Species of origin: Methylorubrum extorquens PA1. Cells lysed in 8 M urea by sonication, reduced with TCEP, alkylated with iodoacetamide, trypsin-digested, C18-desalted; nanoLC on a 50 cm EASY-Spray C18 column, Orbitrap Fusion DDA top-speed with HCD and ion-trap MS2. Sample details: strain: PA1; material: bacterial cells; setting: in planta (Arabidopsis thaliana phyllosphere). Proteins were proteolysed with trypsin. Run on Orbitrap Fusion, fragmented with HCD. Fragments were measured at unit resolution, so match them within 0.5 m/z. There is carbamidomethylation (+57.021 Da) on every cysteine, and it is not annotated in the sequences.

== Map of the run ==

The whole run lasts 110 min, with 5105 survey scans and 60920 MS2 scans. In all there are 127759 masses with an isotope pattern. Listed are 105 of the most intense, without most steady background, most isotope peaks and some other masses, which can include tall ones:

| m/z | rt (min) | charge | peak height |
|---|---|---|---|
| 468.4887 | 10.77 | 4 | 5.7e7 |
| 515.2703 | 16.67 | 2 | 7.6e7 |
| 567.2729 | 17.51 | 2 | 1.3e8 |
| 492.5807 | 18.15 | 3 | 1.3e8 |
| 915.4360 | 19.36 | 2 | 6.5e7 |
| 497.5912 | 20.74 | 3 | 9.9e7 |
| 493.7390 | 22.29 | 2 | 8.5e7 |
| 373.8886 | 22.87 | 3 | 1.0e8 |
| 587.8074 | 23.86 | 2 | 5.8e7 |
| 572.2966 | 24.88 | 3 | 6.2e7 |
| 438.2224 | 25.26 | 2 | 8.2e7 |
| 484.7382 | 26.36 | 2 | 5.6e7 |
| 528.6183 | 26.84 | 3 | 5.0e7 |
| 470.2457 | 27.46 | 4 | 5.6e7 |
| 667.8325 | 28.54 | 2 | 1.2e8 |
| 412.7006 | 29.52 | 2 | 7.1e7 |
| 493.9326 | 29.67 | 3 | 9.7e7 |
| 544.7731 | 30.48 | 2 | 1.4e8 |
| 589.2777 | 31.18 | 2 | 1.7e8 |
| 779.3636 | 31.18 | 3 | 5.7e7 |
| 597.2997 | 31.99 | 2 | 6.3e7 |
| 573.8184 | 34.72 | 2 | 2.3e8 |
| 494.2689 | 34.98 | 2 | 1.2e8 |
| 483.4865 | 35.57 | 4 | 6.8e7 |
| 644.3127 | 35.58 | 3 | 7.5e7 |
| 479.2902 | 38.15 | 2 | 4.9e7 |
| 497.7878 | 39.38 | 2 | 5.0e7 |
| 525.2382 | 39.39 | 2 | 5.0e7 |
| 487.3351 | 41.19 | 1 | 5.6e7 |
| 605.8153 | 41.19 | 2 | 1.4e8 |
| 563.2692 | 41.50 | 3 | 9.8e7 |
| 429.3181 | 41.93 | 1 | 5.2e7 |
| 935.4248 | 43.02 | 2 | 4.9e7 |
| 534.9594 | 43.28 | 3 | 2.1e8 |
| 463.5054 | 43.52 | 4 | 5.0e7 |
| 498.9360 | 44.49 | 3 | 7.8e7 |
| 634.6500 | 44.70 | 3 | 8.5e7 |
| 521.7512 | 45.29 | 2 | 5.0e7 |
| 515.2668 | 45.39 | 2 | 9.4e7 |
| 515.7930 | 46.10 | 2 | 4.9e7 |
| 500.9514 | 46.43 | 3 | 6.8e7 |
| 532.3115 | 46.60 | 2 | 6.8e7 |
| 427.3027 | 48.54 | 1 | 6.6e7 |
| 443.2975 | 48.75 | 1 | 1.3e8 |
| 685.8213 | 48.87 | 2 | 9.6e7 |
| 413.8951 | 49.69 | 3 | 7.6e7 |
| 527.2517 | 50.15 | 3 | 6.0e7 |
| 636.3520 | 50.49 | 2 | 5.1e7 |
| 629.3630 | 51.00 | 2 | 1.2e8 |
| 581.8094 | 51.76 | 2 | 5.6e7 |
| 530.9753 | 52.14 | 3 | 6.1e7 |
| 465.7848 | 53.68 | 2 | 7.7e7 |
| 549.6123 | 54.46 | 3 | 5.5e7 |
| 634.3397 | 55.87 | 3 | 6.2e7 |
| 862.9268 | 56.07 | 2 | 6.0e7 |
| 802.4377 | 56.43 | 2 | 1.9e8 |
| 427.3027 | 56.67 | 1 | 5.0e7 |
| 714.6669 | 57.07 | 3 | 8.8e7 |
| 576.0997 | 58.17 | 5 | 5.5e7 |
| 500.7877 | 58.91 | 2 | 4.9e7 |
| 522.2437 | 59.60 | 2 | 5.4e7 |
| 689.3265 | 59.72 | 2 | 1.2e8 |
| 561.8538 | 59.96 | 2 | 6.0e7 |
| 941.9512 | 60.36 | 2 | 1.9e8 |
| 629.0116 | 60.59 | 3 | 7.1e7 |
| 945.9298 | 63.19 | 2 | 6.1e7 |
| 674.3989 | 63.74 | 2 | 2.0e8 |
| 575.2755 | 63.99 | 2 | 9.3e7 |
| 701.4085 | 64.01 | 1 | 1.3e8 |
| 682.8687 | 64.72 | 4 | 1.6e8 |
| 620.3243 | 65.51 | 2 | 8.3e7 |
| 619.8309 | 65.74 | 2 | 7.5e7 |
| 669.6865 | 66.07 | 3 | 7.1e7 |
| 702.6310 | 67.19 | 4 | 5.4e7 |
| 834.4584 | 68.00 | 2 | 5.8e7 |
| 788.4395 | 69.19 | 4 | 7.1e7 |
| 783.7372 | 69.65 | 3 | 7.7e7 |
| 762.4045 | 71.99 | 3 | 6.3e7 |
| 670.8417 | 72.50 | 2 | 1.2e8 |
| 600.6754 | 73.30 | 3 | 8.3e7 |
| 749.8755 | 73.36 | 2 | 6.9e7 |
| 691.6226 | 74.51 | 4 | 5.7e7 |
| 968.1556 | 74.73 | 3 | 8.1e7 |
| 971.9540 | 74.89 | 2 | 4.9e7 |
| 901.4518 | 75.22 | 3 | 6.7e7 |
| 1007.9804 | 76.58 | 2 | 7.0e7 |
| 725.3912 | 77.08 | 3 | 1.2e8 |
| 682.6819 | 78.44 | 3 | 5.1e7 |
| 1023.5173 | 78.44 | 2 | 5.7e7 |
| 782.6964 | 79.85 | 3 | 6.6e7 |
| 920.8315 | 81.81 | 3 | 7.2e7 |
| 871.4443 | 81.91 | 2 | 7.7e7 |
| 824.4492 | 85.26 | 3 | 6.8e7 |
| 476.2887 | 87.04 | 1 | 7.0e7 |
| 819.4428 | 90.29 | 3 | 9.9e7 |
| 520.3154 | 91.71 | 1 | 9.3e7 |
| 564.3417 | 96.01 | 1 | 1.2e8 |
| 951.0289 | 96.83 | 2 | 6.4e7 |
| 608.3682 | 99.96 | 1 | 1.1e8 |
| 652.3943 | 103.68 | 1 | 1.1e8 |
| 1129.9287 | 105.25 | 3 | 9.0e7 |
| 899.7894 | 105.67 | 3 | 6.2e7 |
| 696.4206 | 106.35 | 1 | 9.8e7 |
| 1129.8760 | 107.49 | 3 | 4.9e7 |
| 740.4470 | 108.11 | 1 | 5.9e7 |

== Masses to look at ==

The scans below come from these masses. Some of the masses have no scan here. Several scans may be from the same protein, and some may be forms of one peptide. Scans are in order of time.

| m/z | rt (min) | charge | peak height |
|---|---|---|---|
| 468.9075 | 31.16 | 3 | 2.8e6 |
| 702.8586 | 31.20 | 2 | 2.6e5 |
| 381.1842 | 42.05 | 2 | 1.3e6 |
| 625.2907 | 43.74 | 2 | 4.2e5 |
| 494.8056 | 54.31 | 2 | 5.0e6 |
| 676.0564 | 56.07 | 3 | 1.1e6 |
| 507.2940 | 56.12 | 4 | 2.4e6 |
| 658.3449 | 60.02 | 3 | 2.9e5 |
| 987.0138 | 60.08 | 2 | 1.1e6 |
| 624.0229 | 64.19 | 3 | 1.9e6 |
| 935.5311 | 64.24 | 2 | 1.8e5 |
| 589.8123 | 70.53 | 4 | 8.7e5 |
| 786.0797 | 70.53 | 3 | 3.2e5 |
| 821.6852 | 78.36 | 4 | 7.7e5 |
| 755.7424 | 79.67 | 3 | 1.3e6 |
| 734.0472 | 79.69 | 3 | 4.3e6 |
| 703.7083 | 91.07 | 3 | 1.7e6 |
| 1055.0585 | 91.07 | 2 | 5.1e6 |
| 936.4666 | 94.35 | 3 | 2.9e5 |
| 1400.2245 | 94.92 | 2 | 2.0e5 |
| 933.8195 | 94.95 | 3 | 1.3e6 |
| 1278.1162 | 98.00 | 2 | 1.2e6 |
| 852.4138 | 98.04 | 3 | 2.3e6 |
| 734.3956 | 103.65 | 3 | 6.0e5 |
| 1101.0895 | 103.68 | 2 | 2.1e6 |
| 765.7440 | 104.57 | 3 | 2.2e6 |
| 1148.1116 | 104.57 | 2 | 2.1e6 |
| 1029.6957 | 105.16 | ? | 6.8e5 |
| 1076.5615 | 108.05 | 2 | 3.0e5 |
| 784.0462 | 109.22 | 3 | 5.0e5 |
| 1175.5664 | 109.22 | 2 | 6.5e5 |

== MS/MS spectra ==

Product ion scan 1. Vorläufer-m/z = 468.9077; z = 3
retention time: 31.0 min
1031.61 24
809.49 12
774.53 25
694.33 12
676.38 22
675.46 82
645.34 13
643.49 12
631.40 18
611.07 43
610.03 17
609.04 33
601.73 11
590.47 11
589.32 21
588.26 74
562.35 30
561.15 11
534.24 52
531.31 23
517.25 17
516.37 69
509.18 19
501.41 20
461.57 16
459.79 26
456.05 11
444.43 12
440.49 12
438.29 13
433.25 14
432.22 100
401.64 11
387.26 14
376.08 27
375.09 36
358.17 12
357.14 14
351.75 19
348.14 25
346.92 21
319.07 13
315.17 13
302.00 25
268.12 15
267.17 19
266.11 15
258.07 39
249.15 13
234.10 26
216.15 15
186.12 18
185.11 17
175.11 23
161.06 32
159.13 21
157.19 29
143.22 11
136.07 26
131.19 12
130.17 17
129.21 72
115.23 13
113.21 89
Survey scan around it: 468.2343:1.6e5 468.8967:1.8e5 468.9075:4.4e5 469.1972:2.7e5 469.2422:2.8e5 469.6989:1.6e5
Annotated peaks:
| m/z | ion |
|---|---|
| 175.11 | y1 |
| 375.09 | y3 |
| 432.22 | y4 |
| 531.31 | y5 |
| 588.26 | y6 |
| 675.46 | y7 |
| 774.53 | y8 |
| 1031.61 | y10 |
| 516.37 | y10^2 |
| 609.04 | y12^2 |
| 631.40 | b6 |
| 157.19 | y1-H2O |
| 161.06 | a2 |
| 433.25 | y4 13C |
| 589.32 | y6 13C |
| 676.38 | y7 13C |
Top hit: GMGKPCVSGVGSIR
Conf.: 99%
Protein: Pyruvate, phosphate dikinase (ppdK, A0A1P8QT29, Methylorubrum extorquens)

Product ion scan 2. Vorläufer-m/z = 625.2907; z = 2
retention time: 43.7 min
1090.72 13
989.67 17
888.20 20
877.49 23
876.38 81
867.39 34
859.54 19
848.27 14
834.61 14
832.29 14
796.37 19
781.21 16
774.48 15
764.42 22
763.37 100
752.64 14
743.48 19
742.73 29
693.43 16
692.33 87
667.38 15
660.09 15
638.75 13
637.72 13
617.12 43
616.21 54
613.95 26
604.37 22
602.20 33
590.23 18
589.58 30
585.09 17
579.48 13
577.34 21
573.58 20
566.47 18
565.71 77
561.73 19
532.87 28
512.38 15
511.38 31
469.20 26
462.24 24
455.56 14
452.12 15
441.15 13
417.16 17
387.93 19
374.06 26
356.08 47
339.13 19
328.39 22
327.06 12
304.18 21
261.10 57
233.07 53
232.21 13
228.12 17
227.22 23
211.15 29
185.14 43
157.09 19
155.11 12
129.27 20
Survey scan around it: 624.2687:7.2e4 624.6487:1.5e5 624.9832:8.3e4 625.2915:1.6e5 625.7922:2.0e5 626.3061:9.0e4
Annotated peaks:
| m/z | ion |
|---|---|
| 232.21 | y2 |
| 462.24 | y4 |
| 577.34 | y5 |
| 692.33 | y6 |
| 763.37 | y7 |
| 876.38 | y8 |
| 261.10 | b2 |
| 374.06 | b3 |
| 157.09 | y1-H2O |
| 356.08 | b3-H2O |
| 469.20 | b4-H2O |
| 233.07 | a2 |
| 616.21 | p-H2O^2 |
| 693.43 | y6 13C |
| 764.42 | y7 13C |
| 877.49 | y8 13C |
Top hit: EMILADDTEGR
Conf.: 99%
Protein: Pyruvate, phosphate dikinase (ppdK, A0A1P8QT29, Methylorubrum extorquens)

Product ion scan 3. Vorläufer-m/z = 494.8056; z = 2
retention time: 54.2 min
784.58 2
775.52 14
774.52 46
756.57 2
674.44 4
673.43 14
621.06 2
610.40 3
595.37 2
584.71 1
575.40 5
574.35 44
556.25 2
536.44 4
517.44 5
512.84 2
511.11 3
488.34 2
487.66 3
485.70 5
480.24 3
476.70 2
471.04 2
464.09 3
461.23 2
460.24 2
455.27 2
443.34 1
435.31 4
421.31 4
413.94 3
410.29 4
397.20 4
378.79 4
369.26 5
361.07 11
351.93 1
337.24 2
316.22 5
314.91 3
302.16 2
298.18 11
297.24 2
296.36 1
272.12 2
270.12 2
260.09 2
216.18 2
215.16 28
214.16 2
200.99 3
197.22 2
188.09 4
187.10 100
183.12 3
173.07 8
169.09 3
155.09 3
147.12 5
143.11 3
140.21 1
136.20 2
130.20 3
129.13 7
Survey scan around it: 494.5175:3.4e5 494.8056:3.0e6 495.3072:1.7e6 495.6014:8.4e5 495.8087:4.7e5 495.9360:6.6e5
Annotated peaks:
| m/z | ion |
|---|---|
| 147.12 | y1 |
| 361.07 | y3 |
| 517.44 | y5 |
| 574.35 | y6 |
| 673.43 | y7 |
| 337.24 | y7^2 |
| 774.52 | y8 |
| 215.16 | b2 |
| 316.22 | b3 |
| 129.13 | y1-H2O |
| 197.22 | b2-H2O |
| 298.18 | b3-H2O |
| 397.20 | b4-H2O |
| 610.40 | b7-H2O |
| 187.10 | a2 |
| 575.40 | y6 13C |
| 674.44 | y7 13C |
| 775.52 | y8 13C |
Top hit: TLTVGGVTLK
Conf.: 99%
Protein: Pyruvate, phosphate dikinase (ppdK, A0A1P8QT29, Methylorubrum extorquens)

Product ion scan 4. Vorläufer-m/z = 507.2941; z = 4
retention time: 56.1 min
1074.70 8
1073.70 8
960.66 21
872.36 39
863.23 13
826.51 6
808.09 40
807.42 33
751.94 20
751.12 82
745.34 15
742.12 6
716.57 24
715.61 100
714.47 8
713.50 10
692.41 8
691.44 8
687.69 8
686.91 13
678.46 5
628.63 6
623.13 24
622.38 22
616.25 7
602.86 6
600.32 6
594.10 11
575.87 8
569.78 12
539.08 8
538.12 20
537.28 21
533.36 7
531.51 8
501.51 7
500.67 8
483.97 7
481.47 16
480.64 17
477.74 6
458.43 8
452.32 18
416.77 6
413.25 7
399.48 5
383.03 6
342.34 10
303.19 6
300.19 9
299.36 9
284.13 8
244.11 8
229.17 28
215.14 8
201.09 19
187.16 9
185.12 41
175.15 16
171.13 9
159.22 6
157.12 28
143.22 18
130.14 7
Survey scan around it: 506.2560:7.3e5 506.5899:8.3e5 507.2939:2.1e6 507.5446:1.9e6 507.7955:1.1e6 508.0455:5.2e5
Annotated peaks:
| m/z | ion |
|---|---|
| 175.15 | y1 |
| 303.19 | y2 |
| 244.11 | y4^2 |
| 616.25 | y5 |
| 745.34 | y6 |
| 960.66 | y8 |
| 1073.70 | y9 |
| 537.28 | y9^2 |
| 594.10 | y10^2 |
| 622.38 | y11^2 |
| 686.91 | y12^2 |
| 458.43 | y12^3 |
| 715.61 | y13^2 |
| 751.12 | y14^2 |
| 807.42 | y15^2 |
| 872.36 | y16^2 |
| 185.12 | b2 |
| 284.13 | b3 |
| 413.25 | b4 |
| 742.12 | y14-H2O^2 |
| 157.12 | a2 or y1-H2O |
Top hit: IAVELAGEGLISKEEAIKR
Conf.: 99%
Protein: Pyruvate, phosphate dikinase (ppdK, A0A1P8QT29, Methylorubrum extorquens)

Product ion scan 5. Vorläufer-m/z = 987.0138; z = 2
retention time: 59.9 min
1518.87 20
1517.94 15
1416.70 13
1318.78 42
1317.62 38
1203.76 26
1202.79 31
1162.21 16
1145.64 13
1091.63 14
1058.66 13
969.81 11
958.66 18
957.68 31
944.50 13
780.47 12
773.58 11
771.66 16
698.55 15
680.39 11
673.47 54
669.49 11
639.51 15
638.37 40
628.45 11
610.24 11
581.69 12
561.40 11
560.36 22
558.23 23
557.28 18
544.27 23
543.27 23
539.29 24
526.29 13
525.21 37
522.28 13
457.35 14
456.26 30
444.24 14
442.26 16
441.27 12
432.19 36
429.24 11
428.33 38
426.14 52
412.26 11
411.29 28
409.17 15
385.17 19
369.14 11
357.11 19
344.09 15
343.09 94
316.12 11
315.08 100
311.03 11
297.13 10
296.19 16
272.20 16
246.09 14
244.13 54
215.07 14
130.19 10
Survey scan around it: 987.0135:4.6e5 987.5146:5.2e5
Annotated peaks:
| m/z | ion |
|---|---|
| 246.09 | y2 |
| 432.19 | y4 |
| 560.36 | y5 |
| 673.47 | y6 |
| 957.68 | y9 |
| 1058.66 | y10 |
| 1145.64 | y11 |
| 1202.79 | y12 |
| 1317.62 | y13 |
| 1416.70 | y14 |
| 1517.94 | y15 |
| 244.13 | b3 |
| 343.09 | b4 |
| 456.26 | b5 |
| 557.28 | b6 |
| 771.66 | b8 |
| 130.19 | y1-NH3 |
| 543.27 | y5-NH3 |
| 539.29 | b6-H2O |
| 638.37 | b7-H2O |
| 428.33 | a5 |
| 628.45 | a7 |
| 639.51 | b7-H2O 13C |
| 958.66 | y9 13C |
| 1203.76 | y12 13C |
Top hit: AGDVITVDGSTGQVIQGEVK
Conf.: 99%
Protein: Pyruvate, phosphate dikinase (ppdK, A0A1P8QT29, Methylorubrum extorquens)

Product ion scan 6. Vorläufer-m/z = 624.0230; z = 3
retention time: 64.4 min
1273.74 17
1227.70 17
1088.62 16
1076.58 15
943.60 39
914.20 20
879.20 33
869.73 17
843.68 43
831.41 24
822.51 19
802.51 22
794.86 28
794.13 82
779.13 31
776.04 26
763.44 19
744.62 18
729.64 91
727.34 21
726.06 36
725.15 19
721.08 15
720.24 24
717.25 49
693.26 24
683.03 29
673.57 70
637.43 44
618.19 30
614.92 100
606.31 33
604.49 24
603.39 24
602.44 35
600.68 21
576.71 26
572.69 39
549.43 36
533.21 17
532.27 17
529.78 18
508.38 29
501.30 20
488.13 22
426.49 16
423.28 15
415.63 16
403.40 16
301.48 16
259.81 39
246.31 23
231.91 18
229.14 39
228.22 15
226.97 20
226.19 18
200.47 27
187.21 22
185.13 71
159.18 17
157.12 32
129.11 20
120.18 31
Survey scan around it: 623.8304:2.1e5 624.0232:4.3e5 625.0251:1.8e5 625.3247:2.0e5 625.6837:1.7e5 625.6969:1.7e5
Compared with scan 4, this peptide measures about 156.10 Da lighter. Shared peaks include scan 4's b2. Moved by the same mass, divided by the ion's charge: that scan's y13^2 to 637.43 (y12^2 here), y15^2 to 729.64 (y14^2 here), y16^2 to 794.13 (y15^2 here).
Annotated peaks:
| m/z | ion |
|---|---|
| 259.81 | y2 |
| 717.25 | y6 |
| 1273.74 | y12 |
| 637.43 | y12^2 |
| 729.64 | y14^2 |
| 794.13 | y15^2 |
| 529.78 | y15^3 |
| 843.68 | y16^2 |
| 879.20 | y17^2 |
| 185.13 | b2 |
| 157.12 | a2 |
| 618.19 | p-H2O^3 |
Top hit: IAVELAGEGLISKEEAIK
Conf.: 90%
Protein: Pyruvate, phosphate dikinase (ppdK, A0A1P8QT29, Methylorubrum extorquens)

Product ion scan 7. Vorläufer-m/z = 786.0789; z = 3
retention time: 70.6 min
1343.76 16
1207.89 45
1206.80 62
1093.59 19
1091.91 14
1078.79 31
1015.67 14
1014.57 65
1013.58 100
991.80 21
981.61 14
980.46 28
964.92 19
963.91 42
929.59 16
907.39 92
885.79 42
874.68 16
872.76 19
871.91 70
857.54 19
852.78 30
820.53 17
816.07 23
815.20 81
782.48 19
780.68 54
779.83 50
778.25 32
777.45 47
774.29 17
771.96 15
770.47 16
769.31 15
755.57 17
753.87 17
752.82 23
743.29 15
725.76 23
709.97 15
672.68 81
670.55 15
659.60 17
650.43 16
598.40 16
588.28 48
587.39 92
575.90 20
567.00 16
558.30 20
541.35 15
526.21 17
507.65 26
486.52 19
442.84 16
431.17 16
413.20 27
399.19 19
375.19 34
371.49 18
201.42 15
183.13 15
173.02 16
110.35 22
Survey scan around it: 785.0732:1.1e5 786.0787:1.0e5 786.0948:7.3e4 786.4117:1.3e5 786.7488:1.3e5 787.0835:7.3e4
Annotated peaks:
| m/z | ion |
|---|---|
| 375.19 | y3 |
| 587.39 | y5 |
| 815.20 | y7 |
| 1013.58 | y9 |
| 507.65 | y9^2 |
| 575.90 | y10^2 |
| 752.82 | y13^2 |
| 399.19 | b3 |
| 980.46 | b9 |
| 1093.59 | b10 |
| 1206.80 | b11 |
| 1343.76 | b12 |
| 672.68 | b12^2 |
| 885.79 | b16^2 |
| 991.80 | b18^2 |
| 567.00 | y10-H2O^2 |
| 1091.91 | b20^2 or y20-H2O^2 |
| 110.35 | immonium H |
| 588.28 | y5 13C |
| 816.07 | y7 13C |
| 981.61 | b9 13C |
| 1014.57 | y9 13C |
| 1207.89 | b11 13C |
Top hit: RIEPGALDQLLHPTIDPDAER
Conf.: 99%
Protein: Pyruvate, phosphate dikinase (ppdK, A0A1P8QT29, Methylorubrum extorquens)

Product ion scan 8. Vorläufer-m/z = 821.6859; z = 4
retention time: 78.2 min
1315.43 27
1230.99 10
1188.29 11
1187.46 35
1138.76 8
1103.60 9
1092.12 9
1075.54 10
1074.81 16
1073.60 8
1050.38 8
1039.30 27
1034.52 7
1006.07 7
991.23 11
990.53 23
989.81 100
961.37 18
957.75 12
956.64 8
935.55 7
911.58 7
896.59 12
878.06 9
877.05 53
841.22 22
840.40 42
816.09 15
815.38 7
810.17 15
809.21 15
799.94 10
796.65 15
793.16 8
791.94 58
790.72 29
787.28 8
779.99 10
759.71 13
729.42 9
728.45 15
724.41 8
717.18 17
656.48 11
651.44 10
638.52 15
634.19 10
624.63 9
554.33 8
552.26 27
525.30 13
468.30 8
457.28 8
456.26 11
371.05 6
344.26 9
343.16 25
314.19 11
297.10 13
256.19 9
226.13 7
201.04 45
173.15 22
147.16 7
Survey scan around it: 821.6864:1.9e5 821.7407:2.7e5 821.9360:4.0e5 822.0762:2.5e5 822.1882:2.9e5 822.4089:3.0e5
Annotated peaks:
| m/z | ion |
|---|---|
| 790.72 | y14^2 |
| 840.40 | y15^2 |
| 896.59 | y16^2 |
| 989.81 | y18^2 |
| 1039.30 | y19^2 |
| 1074.81 | y20^2 |
| 1138.76 | y22^2 |
| 759.71 | y22^3 |
| 1187.46 | y23^2 |
| 791.94 | y23^3 |
| 1230.99 | y24^2 |
| 877.05 | y26^3 |
| 991.23 | y30^3 |
| 201.04 | b2 |
| 314.19 | b3 |
| 656.48 | b7 |
| 911.58 | b10 |
| 956.64 | y9-NH3 |
| 468.30 | b5-H2O |
| 525.30 | b6-H2O |
| 638.52 | b7-H2O |
| 990.53 | b11-H2O |
| 173.15 | a2 |
| 717.18 | y13^2 or y20^3 |
| 961.37 | y17^2 or y29-H2O^3 |
Top hit: TVIATGLPASPGAAVGEIVFNSEEAEAAKKAER
Conf.: 90%
Protein: Pyruvate, phosphate dikinase (ppdK, A0A1P8QT29, Methylorubrum extorquens)

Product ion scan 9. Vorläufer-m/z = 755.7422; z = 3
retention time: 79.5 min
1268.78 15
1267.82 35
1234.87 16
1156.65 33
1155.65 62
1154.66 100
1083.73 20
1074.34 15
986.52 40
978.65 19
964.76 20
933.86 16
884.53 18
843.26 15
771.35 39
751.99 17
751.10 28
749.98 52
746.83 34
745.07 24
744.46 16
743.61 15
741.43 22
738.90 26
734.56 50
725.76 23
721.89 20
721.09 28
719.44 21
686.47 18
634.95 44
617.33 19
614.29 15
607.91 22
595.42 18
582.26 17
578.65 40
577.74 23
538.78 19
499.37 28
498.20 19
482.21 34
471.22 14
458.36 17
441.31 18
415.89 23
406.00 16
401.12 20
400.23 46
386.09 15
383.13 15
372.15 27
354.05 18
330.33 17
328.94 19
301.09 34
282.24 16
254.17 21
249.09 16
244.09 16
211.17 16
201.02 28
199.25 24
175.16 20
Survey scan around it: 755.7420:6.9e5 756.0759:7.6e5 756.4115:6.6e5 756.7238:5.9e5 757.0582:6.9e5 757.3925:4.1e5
Annotated peaks:
| m/z | ion |
|---|---|
| 175.16 | y1 |
| 744.46 | y6 |
| 986.52 | y8 |
| 1154.66 | y10 |
| 1267.82 | y11 |
| 734.56 | y13^2 |
| 1083.73 | y21^2 |
| 499.37 | b6 |
| 614.29 | b7 |
| 400.23 | y3 or b5 |
| 933.86 | y17^2 or b19^2 |
| 749.98 | p-H2O^3 |
| 1155.65 | y10 13C |
| 1268.78 | y11 13C |
Top hit: VGGDAVDIATVLPALEETNPKR
Conf.: 99%
Protein: Cyclase dehydrase (TK0001_3565, A0A2N9AS12, Methylorubrum extorquens)

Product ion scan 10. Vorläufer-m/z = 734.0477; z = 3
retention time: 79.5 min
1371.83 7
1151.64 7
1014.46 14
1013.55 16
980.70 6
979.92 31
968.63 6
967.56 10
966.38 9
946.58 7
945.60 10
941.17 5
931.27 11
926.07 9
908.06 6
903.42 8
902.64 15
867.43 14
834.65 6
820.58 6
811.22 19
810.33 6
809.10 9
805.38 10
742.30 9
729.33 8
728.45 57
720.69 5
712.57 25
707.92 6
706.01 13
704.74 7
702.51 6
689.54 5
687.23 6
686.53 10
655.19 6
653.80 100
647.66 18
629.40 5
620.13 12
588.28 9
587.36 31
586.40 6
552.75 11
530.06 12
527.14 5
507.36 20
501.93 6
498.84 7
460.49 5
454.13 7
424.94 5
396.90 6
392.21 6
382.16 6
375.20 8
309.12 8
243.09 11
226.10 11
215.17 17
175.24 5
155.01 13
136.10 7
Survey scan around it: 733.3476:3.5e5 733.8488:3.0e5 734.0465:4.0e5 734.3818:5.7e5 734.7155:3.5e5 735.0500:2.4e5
Against scan 7, this peptide measures about 156.09 Da lighter. Recurring here: that scan's y3, y5, y9 and y9^2. Moved by the same mass: scan 7's b3 to 243.09 (b2 here).
Annotated peaks:
| m/z | ion |
|---|---|
| 175.24 | y1 |
| 375.20 | y3 |
| 587.36 | y5 |
| 702.51 | y6 |
| 1013.55 | y9 |
| 507.36 | y9^2 |
| 867.43 | y15^2 |
| 902.64 | y16^2 |
| 931.27 | y17^2 |
| 979.92 | y18^2 |
| 653.80 | y18^3 |
| 243.09 | b2 |
| 215.17 | a2 |
| 728.45 | p-H2O^3 |
| 588.28 | y5 13C |
Top hit: IEPGALDQLLHPTIDPDAER
Conf.: 99%
Protein: Pyruvate, phosphate dikinase (ppdK, A0A1P8QT29, Methylorubrum extorquens)

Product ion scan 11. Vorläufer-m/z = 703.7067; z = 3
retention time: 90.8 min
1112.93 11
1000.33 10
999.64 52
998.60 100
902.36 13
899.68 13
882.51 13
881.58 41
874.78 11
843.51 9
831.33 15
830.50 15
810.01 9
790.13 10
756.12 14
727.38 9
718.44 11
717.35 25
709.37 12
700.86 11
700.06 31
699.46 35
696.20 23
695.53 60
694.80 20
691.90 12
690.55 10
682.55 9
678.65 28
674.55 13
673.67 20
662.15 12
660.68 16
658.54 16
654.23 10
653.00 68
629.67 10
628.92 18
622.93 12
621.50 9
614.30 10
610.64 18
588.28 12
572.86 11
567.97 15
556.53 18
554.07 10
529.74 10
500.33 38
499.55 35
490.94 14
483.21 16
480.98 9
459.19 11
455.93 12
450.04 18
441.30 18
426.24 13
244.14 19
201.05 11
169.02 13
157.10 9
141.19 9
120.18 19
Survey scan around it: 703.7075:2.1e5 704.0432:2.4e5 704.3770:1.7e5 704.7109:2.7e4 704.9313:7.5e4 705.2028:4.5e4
Compared with scan 9, the neutral mass is about 156.11 Da lighter. Shared peaks include that scan's b7. Shifted by that mass: that scan's y6 to 588.28 (y5 here), y8 to 830.50 (y7 here).
Annotated peaks:
| m/z | ion |
|---|---|
| 244.14 | y2 |
| 459.19 | y4 |
| 588.28 | y5 |
| 717.35 | y6 |
| 830.50 | y7 |
| 691.90 | y13^2 |
| 157.10 | b2 |
| 614.30 | b7 |
| 727.38 | b8 |
| 899.68 | b10 |
| 709.37 | b8-H2O |
| 441.30 | y4-H2O or b10-H2O^2 |
| 499.55 | b6 or b11^2 |
| 556.53 | y10^2 or b12^2 |
| 699.46 | a8 or y6-H2O |
| 998.60 | y9 or b11 |
| 718.44 | y6 13C |
Top hit: VGGDAVDIATVLPALEETNPK
Conf.: 99%
Protein: Cyclase dehydrase (TK0001_3565, A0A2N9AS12, Methylorubrum extorquens)

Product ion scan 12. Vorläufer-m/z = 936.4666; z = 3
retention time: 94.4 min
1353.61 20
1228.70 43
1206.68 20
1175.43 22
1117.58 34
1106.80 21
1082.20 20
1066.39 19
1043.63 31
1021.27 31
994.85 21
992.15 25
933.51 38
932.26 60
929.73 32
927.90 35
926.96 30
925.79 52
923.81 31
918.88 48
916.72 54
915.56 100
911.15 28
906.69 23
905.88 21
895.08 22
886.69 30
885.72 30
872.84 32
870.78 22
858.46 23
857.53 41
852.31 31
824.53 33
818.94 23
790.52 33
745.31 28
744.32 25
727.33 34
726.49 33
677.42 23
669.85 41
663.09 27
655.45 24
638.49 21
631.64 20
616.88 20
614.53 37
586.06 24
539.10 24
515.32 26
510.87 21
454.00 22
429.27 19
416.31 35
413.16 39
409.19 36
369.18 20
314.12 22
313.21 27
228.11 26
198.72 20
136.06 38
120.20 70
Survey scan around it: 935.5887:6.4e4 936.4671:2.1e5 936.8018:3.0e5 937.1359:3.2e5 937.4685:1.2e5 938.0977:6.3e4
Annotated peaks:
| m/z | ion |
|---|---|
| 416.31 | y4 |
| 515.32 | y5 |
| 614.53 | y6 |
| 915.56 | y9 |
| 1043.63 | y10 |
| 1228.70 | y12 |
| 744.32 | b8 |
| 857.53 | b9 |
| 510.87 | b10^2 |
| 1206.68 | b12 |
| 1353.61 | b13 |
| 677.42 | b13^2 |
| 790.52 | b15^2 |
| 885.72 | y17-H2O^2 |
| 429.27 | a5 or b9^2 |
| 120.20 | immonium F |
| 136.06 | immonium Y |
| 916.72 | y9 13C |
Top hit: NPSTGESALYGEFLINAQGEDVVAGIR
Conf.: 90%
Protein: Pyruvate, phosphate dikinase (ppdK, A0A1P8QT29, Methylorubrum extorquens)

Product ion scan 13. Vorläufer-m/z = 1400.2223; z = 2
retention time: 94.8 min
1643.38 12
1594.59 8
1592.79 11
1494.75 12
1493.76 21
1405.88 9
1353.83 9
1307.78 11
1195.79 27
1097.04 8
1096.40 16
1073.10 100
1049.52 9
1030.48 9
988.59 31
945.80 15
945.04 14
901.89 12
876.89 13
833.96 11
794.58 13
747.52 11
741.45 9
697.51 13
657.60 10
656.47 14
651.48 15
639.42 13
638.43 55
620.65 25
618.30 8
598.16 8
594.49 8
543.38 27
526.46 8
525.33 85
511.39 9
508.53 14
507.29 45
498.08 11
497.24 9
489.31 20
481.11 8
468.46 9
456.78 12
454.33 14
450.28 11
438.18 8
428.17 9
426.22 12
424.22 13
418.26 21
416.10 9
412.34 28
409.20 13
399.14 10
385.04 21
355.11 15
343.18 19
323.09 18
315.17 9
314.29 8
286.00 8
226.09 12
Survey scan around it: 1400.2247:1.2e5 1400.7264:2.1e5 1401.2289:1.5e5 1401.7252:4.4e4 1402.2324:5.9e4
Compared with scan 8, the neutral mass is about 484.28 Da lighter. Recurring here: that scan's b3 and b7. Shifted by that mass, divided by the ion's charge: scan 8's y23^2 to 945.04 (y19^2 here), y24^2 to 988.59 (y20^2 here).
Annotated peaks:
| m/z | ion |
|---|---|
| 418.26 | y4 |
| 489.31 | y5 |
| 618.30 | y6 |
| 1307.78 | y12 |
| 1493.76 | y14 |
| 1592.79 | y15 |
| 945.04 | y19^2 |
| 988.59 | y20^2 |
| 314.29 | b3 |
| 543.38 | b6 |
| 656.47 | b7 |
| 468.46 | b5-H2O |
| 525.33 | b6-H2O |
| 638.43 | b7-H2O |
| 747.52 | y7 or y14^2 |
| 526.46 | b6-H2O 13C |
| 639.42 | b7-H2O 13C |
| 1494.75 | y14 13C |
Top hit: TVIATGLPASPGAAVGEIVFNSEEAEAAK
Conf.: 99%
Protein: Pyruvate, phosphate dikinase (ppdK, A0A1P8QT29, Methylorubrum extorquens)

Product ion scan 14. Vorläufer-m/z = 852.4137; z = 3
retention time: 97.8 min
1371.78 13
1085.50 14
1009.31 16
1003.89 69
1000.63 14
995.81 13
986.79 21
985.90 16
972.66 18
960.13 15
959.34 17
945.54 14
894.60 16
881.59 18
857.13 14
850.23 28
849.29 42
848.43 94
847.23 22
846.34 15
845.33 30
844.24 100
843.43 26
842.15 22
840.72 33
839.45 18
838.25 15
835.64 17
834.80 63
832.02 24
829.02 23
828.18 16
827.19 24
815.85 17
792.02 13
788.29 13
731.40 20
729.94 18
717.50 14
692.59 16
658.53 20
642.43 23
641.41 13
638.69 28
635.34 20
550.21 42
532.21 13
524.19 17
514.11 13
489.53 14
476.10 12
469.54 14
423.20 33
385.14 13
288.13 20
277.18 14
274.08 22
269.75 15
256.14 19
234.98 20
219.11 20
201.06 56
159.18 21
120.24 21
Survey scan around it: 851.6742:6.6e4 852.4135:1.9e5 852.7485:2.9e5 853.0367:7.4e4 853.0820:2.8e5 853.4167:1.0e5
Annotated peaks:
| m/z | ion |
|---|---|
| 219.11 | y2 |
| 731.40 | y7 |
| 1371.78 | y13 |
| 1003.89 | y19^2 |
| 274.08 | b3 |
| 550.21 | b5 |
| 1085.50 | b10 |
| 834.80 | b16^2 |
| 201.06 | y2-H2O |
| 256.14 | b3-H2O |
| 532.21 | b5-H2O |
| 839.45 | b8-H2O |
| 120.24 | immonium F |
Top hit: ASDFEPPLDIVGPQAMRPWASAEA
Conf.: 90%
Protein: Cyclase dehydrase (TK0001_3565, A0A2N9AS12, Methylorubrum extorquens)

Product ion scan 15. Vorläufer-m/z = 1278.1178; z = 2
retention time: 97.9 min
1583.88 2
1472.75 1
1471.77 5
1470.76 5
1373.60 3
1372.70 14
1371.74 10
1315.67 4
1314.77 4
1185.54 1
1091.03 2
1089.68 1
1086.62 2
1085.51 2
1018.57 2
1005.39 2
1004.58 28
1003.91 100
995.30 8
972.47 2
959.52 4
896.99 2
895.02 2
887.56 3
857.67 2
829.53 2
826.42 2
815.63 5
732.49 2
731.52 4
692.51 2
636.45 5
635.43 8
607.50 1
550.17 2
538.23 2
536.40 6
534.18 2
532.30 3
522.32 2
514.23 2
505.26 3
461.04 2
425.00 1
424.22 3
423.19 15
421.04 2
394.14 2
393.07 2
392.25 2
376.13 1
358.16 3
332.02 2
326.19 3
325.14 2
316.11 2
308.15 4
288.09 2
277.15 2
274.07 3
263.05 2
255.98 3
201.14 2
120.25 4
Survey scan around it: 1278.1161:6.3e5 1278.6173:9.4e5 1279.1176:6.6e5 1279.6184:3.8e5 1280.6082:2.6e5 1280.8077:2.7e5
The same neutral mass as scan 14, at another charge and at about the same time. Recurring here: scan 14's b3, b10, y7, y13 and y19^2.
Annotated peaks:
| m/z | ion |
|---|---|
| 731.52 | y7 |
| 887.56 | y8 |
| 1018.57 | y9 |
| 1314.77 | y12 |
| 1371.74 | y13 |
| 1470.76 | y14 |
| 1003.91 | y19^2 |
| 274.07 | b3 |
| 1085.51 | b10 |
| 532.30 | b5-H2O |
| 120.25 | immonium F |
| 732.49 | y7 13C |
| 1315.67 | y12 13C |
| 1471.77 | y14 13C |
Top hit: ASDFEPPLDIVGPQAMRPWASAEA
Conf.: 99%
Protein: Cyclase dehydrase (TK0001_3565, A0A2N9AS12, Methylorubrum extorquens)

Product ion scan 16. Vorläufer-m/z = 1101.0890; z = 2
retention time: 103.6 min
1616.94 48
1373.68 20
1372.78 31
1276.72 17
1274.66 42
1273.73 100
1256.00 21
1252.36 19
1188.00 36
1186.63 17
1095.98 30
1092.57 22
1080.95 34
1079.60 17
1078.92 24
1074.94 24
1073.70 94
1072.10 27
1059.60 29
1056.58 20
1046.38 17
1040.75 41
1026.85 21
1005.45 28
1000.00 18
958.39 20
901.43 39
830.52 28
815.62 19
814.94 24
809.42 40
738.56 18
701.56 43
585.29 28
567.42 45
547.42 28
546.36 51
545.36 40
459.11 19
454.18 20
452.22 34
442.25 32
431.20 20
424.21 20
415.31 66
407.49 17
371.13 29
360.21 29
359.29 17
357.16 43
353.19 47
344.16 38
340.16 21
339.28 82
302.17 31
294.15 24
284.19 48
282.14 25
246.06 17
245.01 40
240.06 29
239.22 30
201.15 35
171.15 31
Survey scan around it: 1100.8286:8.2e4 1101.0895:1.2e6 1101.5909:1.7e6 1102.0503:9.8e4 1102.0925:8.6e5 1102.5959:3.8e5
Annotated peaks:
| m/z | ion |
|---|---|
| 359.29 | y3 |
| 545.36 | y5 |
| 701.56 | y7 |
| 830.52 | y8 |
| 1073.70 | y10 |
| 1186.63 | y11 |
| 1273.73 | y12 |
| 1372.78 | y13 |
| 1616.94 | y15 |
| 809.42 | y15^2 |
| 171.15 | b2 |
| 284.19 | b3 |
| 585.29 | b6 |
| 1056.58 | y10-NH3 |
| 353.19 | b4-H2O |
| 567.42 | b6-H2O |
| 1274.66 | y12 13C |
| 1373.68 | y13 13C |
Top hit: GILSVDPFVSIDQEGVGELVK
Conf.: 99%
Protein: Pyruvate, phosphate dikinase (ppdK, A0A1P8QT29, Methylorubrum extorquens)

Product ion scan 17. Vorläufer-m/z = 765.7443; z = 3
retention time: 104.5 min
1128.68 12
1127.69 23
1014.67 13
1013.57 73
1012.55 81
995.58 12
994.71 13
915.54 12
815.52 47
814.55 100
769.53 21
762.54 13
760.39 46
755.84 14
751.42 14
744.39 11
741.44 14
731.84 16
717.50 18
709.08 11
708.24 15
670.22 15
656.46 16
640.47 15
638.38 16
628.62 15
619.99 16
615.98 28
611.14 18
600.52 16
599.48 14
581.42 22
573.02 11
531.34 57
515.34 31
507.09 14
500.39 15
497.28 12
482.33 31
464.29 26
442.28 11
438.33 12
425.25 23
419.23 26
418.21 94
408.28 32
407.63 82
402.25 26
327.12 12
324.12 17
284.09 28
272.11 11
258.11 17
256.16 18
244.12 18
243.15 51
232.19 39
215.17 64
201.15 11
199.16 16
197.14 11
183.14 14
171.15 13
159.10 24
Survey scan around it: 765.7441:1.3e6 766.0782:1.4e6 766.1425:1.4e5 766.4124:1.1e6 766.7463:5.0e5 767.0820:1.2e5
Annotated peaks:
| m/z | ion |
|---|---|
| 232.19 | y2 |
| 418.21 | y3 |
| 531.34 | y4 |
| 717.50 | y5 |
| 814.55 | y6 |
| 915.54 | y7 |
| 1012.55 | y8 |
| 1127.69 | y9 |
| 628.62 | y10^2 |
| 243.15 | b2 |
| 500.39 | b5 |
| 599.48 | b6 |
| 656.46 | b7 |
| 769.53 | b8 |
| 741.44 | b15^2 |
| 425.25 | b4-H2O |
| 482.33 | b5-H2O |
| 581.42 | b6-H2O |
| 638.38 | b7-H2O |
| 215.17 | a2 |
| 159.10 | immonium W |
| 419.23 | y3 13C |
| 815.52 | y6 13C |
| 1128.68 | y9 13C |
Top hit: EIVTGVGILGTQDPTPWIWGR
Conf.: 99%
Protein: Cyclase dehydrase (TK0001_3565, A0A2N9AS12, Methylorubrum extorquens)

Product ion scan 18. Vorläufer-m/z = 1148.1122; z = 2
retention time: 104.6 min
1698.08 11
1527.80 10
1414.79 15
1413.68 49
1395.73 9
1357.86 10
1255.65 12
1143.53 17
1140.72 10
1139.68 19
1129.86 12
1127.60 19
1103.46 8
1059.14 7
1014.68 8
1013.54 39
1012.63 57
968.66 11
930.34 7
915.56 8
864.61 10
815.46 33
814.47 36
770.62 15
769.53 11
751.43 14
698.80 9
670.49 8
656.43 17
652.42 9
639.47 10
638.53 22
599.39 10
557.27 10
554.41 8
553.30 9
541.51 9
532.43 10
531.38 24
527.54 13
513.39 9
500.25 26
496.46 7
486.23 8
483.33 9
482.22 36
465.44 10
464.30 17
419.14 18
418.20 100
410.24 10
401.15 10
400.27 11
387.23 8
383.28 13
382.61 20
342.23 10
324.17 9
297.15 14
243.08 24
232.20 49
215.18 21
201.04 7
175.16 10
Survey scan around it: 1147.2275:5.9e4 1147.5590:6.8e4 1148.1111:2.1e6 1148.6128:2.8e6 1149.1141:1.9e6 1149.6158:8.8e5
The same neutral mass as scan 17, in a different charge state and at about the same time. The peaks in common include scan 17's b8, y2, y3, y4, y6, y7, y8 and y9.
Annotated peaks:
| m/z | ion |
|---|---|
| 175.16 | y1 |
| 232.20 | y2 |
| 418.20 | y3 |
| 531.38 | y4 |
| 814.47 | y6 |
| 915.56 | y7 |
| 1012.63 | y8 |
| 1127.60 | y9 |
| 1255.65 | y10 |
| 1413.68 | y12 |
| 243.08 | b2 |
| 342.23 | b3 |
| 500.25 | b5 |
| 599.39 | b6 |
| 656.43 | b7 |
| 769.53 | b8 |
| 400.27 | y3-H2O |
| 513.39 | y4-H2O |
| 1395.73 | y12-H2O |
| 968.66 | y18-H2O^2 |
| 324.17 | b3-H2O |
| 482.22 | b5-H2O |
| 638.53 | b7-H2O |
| 751.43 | b8-H2O |
| 864.61 | b9-H2O |
| 215.18 | a2 or y2-NH3 |
| 419.14 | y3 13C |
| 483.33 | b5-H2O 13C |
| 532.43 | y4 13C |
| 639.47 | b7-H2O 13C |
| 1013.54 | y8 13C |
| 1414.79 | y12 13C |
Top hit: EIVTGVGILGTQDPTPWIWGR
Conf.: 99%
Protein: Cyclase dehydrase (TK0001_3565, A0A2N9AS12, Methylorubrum extorquens)

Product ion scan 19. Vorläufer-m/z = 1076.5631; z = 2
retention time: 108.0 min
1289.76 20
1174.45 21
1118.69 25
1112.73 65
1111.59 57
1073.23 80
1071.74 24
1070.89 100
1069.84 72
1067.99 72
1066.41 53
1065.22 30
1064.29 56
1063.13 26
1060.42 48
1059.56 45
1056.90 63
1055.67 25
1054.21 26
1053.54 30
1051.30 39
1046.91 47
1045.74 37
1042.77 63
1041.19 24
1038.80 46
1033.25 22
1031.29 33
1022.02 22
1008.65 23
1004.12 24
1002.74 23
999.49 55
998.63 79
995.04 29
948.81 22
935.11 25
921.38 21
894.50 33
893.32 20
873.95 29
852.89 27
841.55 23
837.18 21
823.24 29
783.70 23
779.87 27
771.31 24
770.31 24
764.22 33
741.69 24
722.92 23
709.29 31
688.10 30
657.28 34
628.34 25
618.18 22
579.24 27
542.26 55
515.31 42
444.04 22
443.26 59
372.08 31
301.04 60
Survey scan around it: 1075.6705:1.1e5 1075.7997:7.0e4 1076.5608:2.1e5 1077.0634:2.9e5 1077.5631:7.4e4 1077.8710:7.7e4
Annotated peaks:
| m/z | ion |
|---|---|
| 998.63 | y9 |
| 1111.59 | y10 |
| 372.08 | b4 |
| 443.26 | b5 |
| 542.26 | b6 |
| 657.28 | b7 |
| 770.31 | b8 |
| 841.55 | b9 |
| 999.49 | y9 13C |
Top hit: (+43.01)-VGGDAVDIATVLPALEETNPK
Conf.: 40%
Protein: Cyclase dehydrase (TK0001_3565, A0A2N9AS12, Methylorubrum extorquens), if the peptide is right

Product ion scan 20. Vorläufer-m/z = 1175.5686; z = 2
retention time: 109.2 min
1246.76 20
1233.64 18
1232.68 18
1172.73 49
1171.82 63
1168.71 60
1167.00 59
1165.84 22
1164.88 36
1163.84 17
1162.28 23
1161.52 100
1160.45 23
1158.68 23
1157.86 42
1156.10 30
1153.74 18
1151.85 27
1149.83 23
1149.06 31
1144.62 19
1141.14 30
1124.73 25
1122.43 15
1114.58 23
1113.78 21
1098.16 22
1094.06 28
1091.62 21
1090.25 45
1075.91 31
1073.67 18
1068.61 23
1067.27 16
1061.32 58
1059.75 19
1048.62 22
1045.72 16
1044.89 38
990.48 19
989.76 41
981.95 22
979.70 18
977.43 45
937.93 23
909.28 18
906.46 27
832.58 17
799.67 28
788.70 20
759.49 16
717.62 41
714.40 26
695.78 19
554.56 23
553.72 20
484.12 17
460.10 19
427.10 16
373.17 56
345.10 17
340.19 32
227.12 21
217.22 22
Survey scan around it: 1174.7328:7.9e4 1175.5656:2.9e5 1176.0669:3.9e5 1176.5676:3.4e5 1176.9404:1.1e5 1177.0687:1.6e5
Annotated peaks:
| m/z | ion |
|---|---|
| 460.10 | y4 |
| 717.62 | y6 |
| 977.43 | y8 |
| 1090.25 | y9 |
| 1161.52 | y10 |
| 1232.68 | y11 |
| 989.76 | y18^2 |
| 373.17 | b3 |
| 1144.62 | y10-NH3 |
| 227.12 | b2-H2O |
| 217.22 | a2 |
| 345.10 | y3 or a3 |
| 1167.00 | p-H2O^2 |
Top hit: MLQPELSGDFAALMEWADAVR
Conf.: 90%
Protein: Pyruvate, phosphate dikinase (ppdK, A0A1P8QT29, Methylorubrum extorquens)

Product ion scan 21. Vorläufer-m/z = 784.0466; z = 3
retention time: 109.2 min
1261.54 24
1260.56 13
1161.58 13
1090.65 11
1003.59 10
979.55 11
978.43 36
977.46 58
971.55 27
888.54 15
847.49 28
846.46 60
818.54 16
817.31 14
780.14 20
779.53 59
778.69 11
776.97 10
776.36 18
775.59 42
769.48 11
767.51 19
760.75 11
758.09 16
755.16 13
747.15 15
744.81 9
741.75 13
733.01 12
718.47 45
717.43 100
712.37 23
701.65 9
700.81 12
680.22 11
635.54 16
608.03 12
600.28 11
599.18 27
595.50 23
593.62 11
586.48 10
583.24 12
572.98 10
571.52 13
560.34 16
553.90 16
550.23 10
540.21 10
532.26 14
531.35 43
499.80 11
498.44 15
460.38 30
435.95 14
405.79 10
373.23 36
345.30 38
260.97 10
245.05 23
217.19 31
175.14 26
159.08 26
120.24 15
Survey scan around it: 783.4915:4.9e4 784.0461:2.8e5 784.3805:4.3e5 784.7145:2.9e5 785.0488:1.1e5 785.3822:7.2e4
The same neutral mass as scan 20, at another charge and at about the same time. Recurring here: that scan's b3, y4, y6, y8, y9 and y10.
Annotated peaks:
| m/z | ion |
|---|---|
| 175.14 | y1 |
| 345.30 | y3 |
| 460.38 | y4 |
| 531.35 | y5 |
| 717.43 | y6 |
| 846.46 | y7 |
| 977.46 | y8 |
| 1090.65 | y9 |
| 1161.58 | y10 |
| 245.05 | b2 |
| 373.23 | b3 |
| 599.18 | b5 |
| 712.37 | b6 |
| 971.55 | b9 |
| 595.50 | b11^2 |
| 1260.56 | b12 |
| 1003.59 | b18^2 |
| 608.03 | y11-H2O^2 |
| 767.51 | y14-H2O^2 |
| 586.48 | b11-H2O^2 |
| 217.19 | a2 |
| 120.24 | immonium F |
| 159.08 | immonium W |
| 532.26 | y5 13C |
| 600.28 | b5 13C |
| 718.47 | y6 13C |
| 847.49 | y7 13C |
| 978.43 | y8 13C |
Top hit: MLQPELSGDFAALMEWADAVR
Conf.: 99%
Protein: Pyruvate, phosphate dikinase (ppdK, A0A1P8QT29, Methylorubrum extorquens)

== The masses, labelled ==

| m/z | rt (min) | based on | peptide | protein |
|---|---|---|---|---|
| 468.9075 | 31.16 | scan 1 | GMGKPCVSGVGSIR | ppdK |
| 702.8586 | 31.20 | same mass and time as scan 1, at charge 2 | GMGKPCVSGVGSIR | ppdK |
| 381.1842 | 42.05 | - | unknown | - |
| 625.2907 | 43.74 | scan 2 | EMILADDTEGR | ppdK |
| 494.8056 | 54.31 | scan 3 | TLTVGGVTLK | ppdK |
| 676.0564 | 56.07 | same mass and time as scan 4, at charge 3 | IAVELAGEGLISKEEAIKR | ppdK |
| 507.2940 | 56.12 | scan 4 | IAVELAGEGLISKEEAIKR | ppdK |
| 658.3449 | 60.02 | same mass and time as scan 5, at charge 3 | AGDVITVDGSTGQVIQGEVK | ppdK |
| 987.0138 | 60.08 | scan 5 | AGDVITVDGSTGQVIQGEVK | ppdK |
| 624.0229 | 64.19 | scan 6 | IAVELAGEGLISKEEAIK | ppdK |
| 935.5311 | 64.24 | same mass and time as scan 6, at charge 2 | IAVELAGEGLISKEEAIK | ppdK |
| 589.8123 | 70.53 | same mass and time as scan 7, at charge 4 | RIEPGALDQLLHPTIDPDAER | ppdK |
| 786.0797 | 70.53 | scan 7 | RIEPGALDQLLHPTIDPDAER | ppdK |
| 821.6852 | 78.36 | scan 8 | TVIATGLPASPGAAVGEIVFNSEEAEAAKKAER | ppdK |
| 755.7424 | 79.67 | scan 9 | VGGDAVDIATVLPALEETNPKR | Cyclase dehydrase (A0A2N9AS12) |
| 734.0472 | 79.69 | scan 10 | IEPGALDQLLHPTIDPDAER | ppdK |
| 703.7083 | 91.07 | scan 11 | VGGDAVDIATVLPALEETNPK | Cyclase dehydrase (A0A2N9AS12) |
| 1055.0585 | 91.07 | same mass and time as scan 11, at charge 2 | VGGDAVDIATVLPALEETNPK | Cyclase dehydrase (A0A2N9AS12) |
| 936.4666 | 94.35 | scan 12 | NPSTGESALYGEFLINAQGEDVVAGIR | ppdK |
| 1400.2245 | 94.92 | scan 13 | TVIATGLPASPGAAVGEIVFNSEEAEAAK | ppdK |
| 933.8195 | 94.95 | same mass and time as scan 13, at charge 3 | TVIATGLPASPGAAVGEIVFNSEEAEAAK | ppdK |
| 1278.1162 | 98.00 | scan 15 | ASDFEPPLDIVGPQAMRPWASAEA | Cyclase dehydrase (A0A2N9AS12) |
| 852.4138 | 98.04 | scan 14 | ASDFEPPLDIVGPQAMRPWASAEA | Cyclase dehydrase (A0A2N9AS12) |
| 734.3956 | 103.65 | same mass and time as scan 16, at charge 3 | GILSVDPFVSIDQEGVGELVK | ppdK |
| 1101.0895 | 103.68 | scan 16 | GILSVDPFVSIDQEGVGELVK | ppdK |
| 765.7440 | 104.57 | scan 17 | EIVTGVGILGTQDPTPWIWGR | Cyclase dehydrase (A0A2N9AS12) |
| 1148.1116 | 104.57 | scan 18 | EIVTGVGILGTQDPTPWIWGR | Cyclase dehydrase (A0A2N9AS12) |
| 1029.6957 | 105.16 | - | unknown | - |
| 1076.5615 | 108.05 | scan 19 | (+43.01)-VGGDAVDIATVLPALEETNPK (only a guess) | Cyclase dehydrase (A0A2N9AS12), if the peptide is right |
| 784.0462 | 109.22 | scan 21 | MLQPELSGDFAALMEWADAVR | ppdK |
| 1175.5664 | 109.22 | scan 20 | MLQPELSGDFAALMEWADAVR | ppdK |

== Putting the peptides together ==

- Scans 1, 2, 3, 4, 5, 6, 7, 8, 10, 12, 13, 16, 20 and 21: 13 peptides of Pyruvate, phosphate dikinase (ppdK, A0A1P8QT29, Methylorubrum extorquens). These scans cover residues 263-289, 364-435, 475-488, 495-545, 590-600 and 806-826 of its 888 residues.
- Scans 9, 11, 14, 15, 17 and 18: 4 peptides of Cyclase dehydrase (TK0001_3565, A0A2N9AS12, Methylorubrum extorquens). These scans cover residues 73-115 and 171-194 of its 194 residues. Scan 19 may belong here too.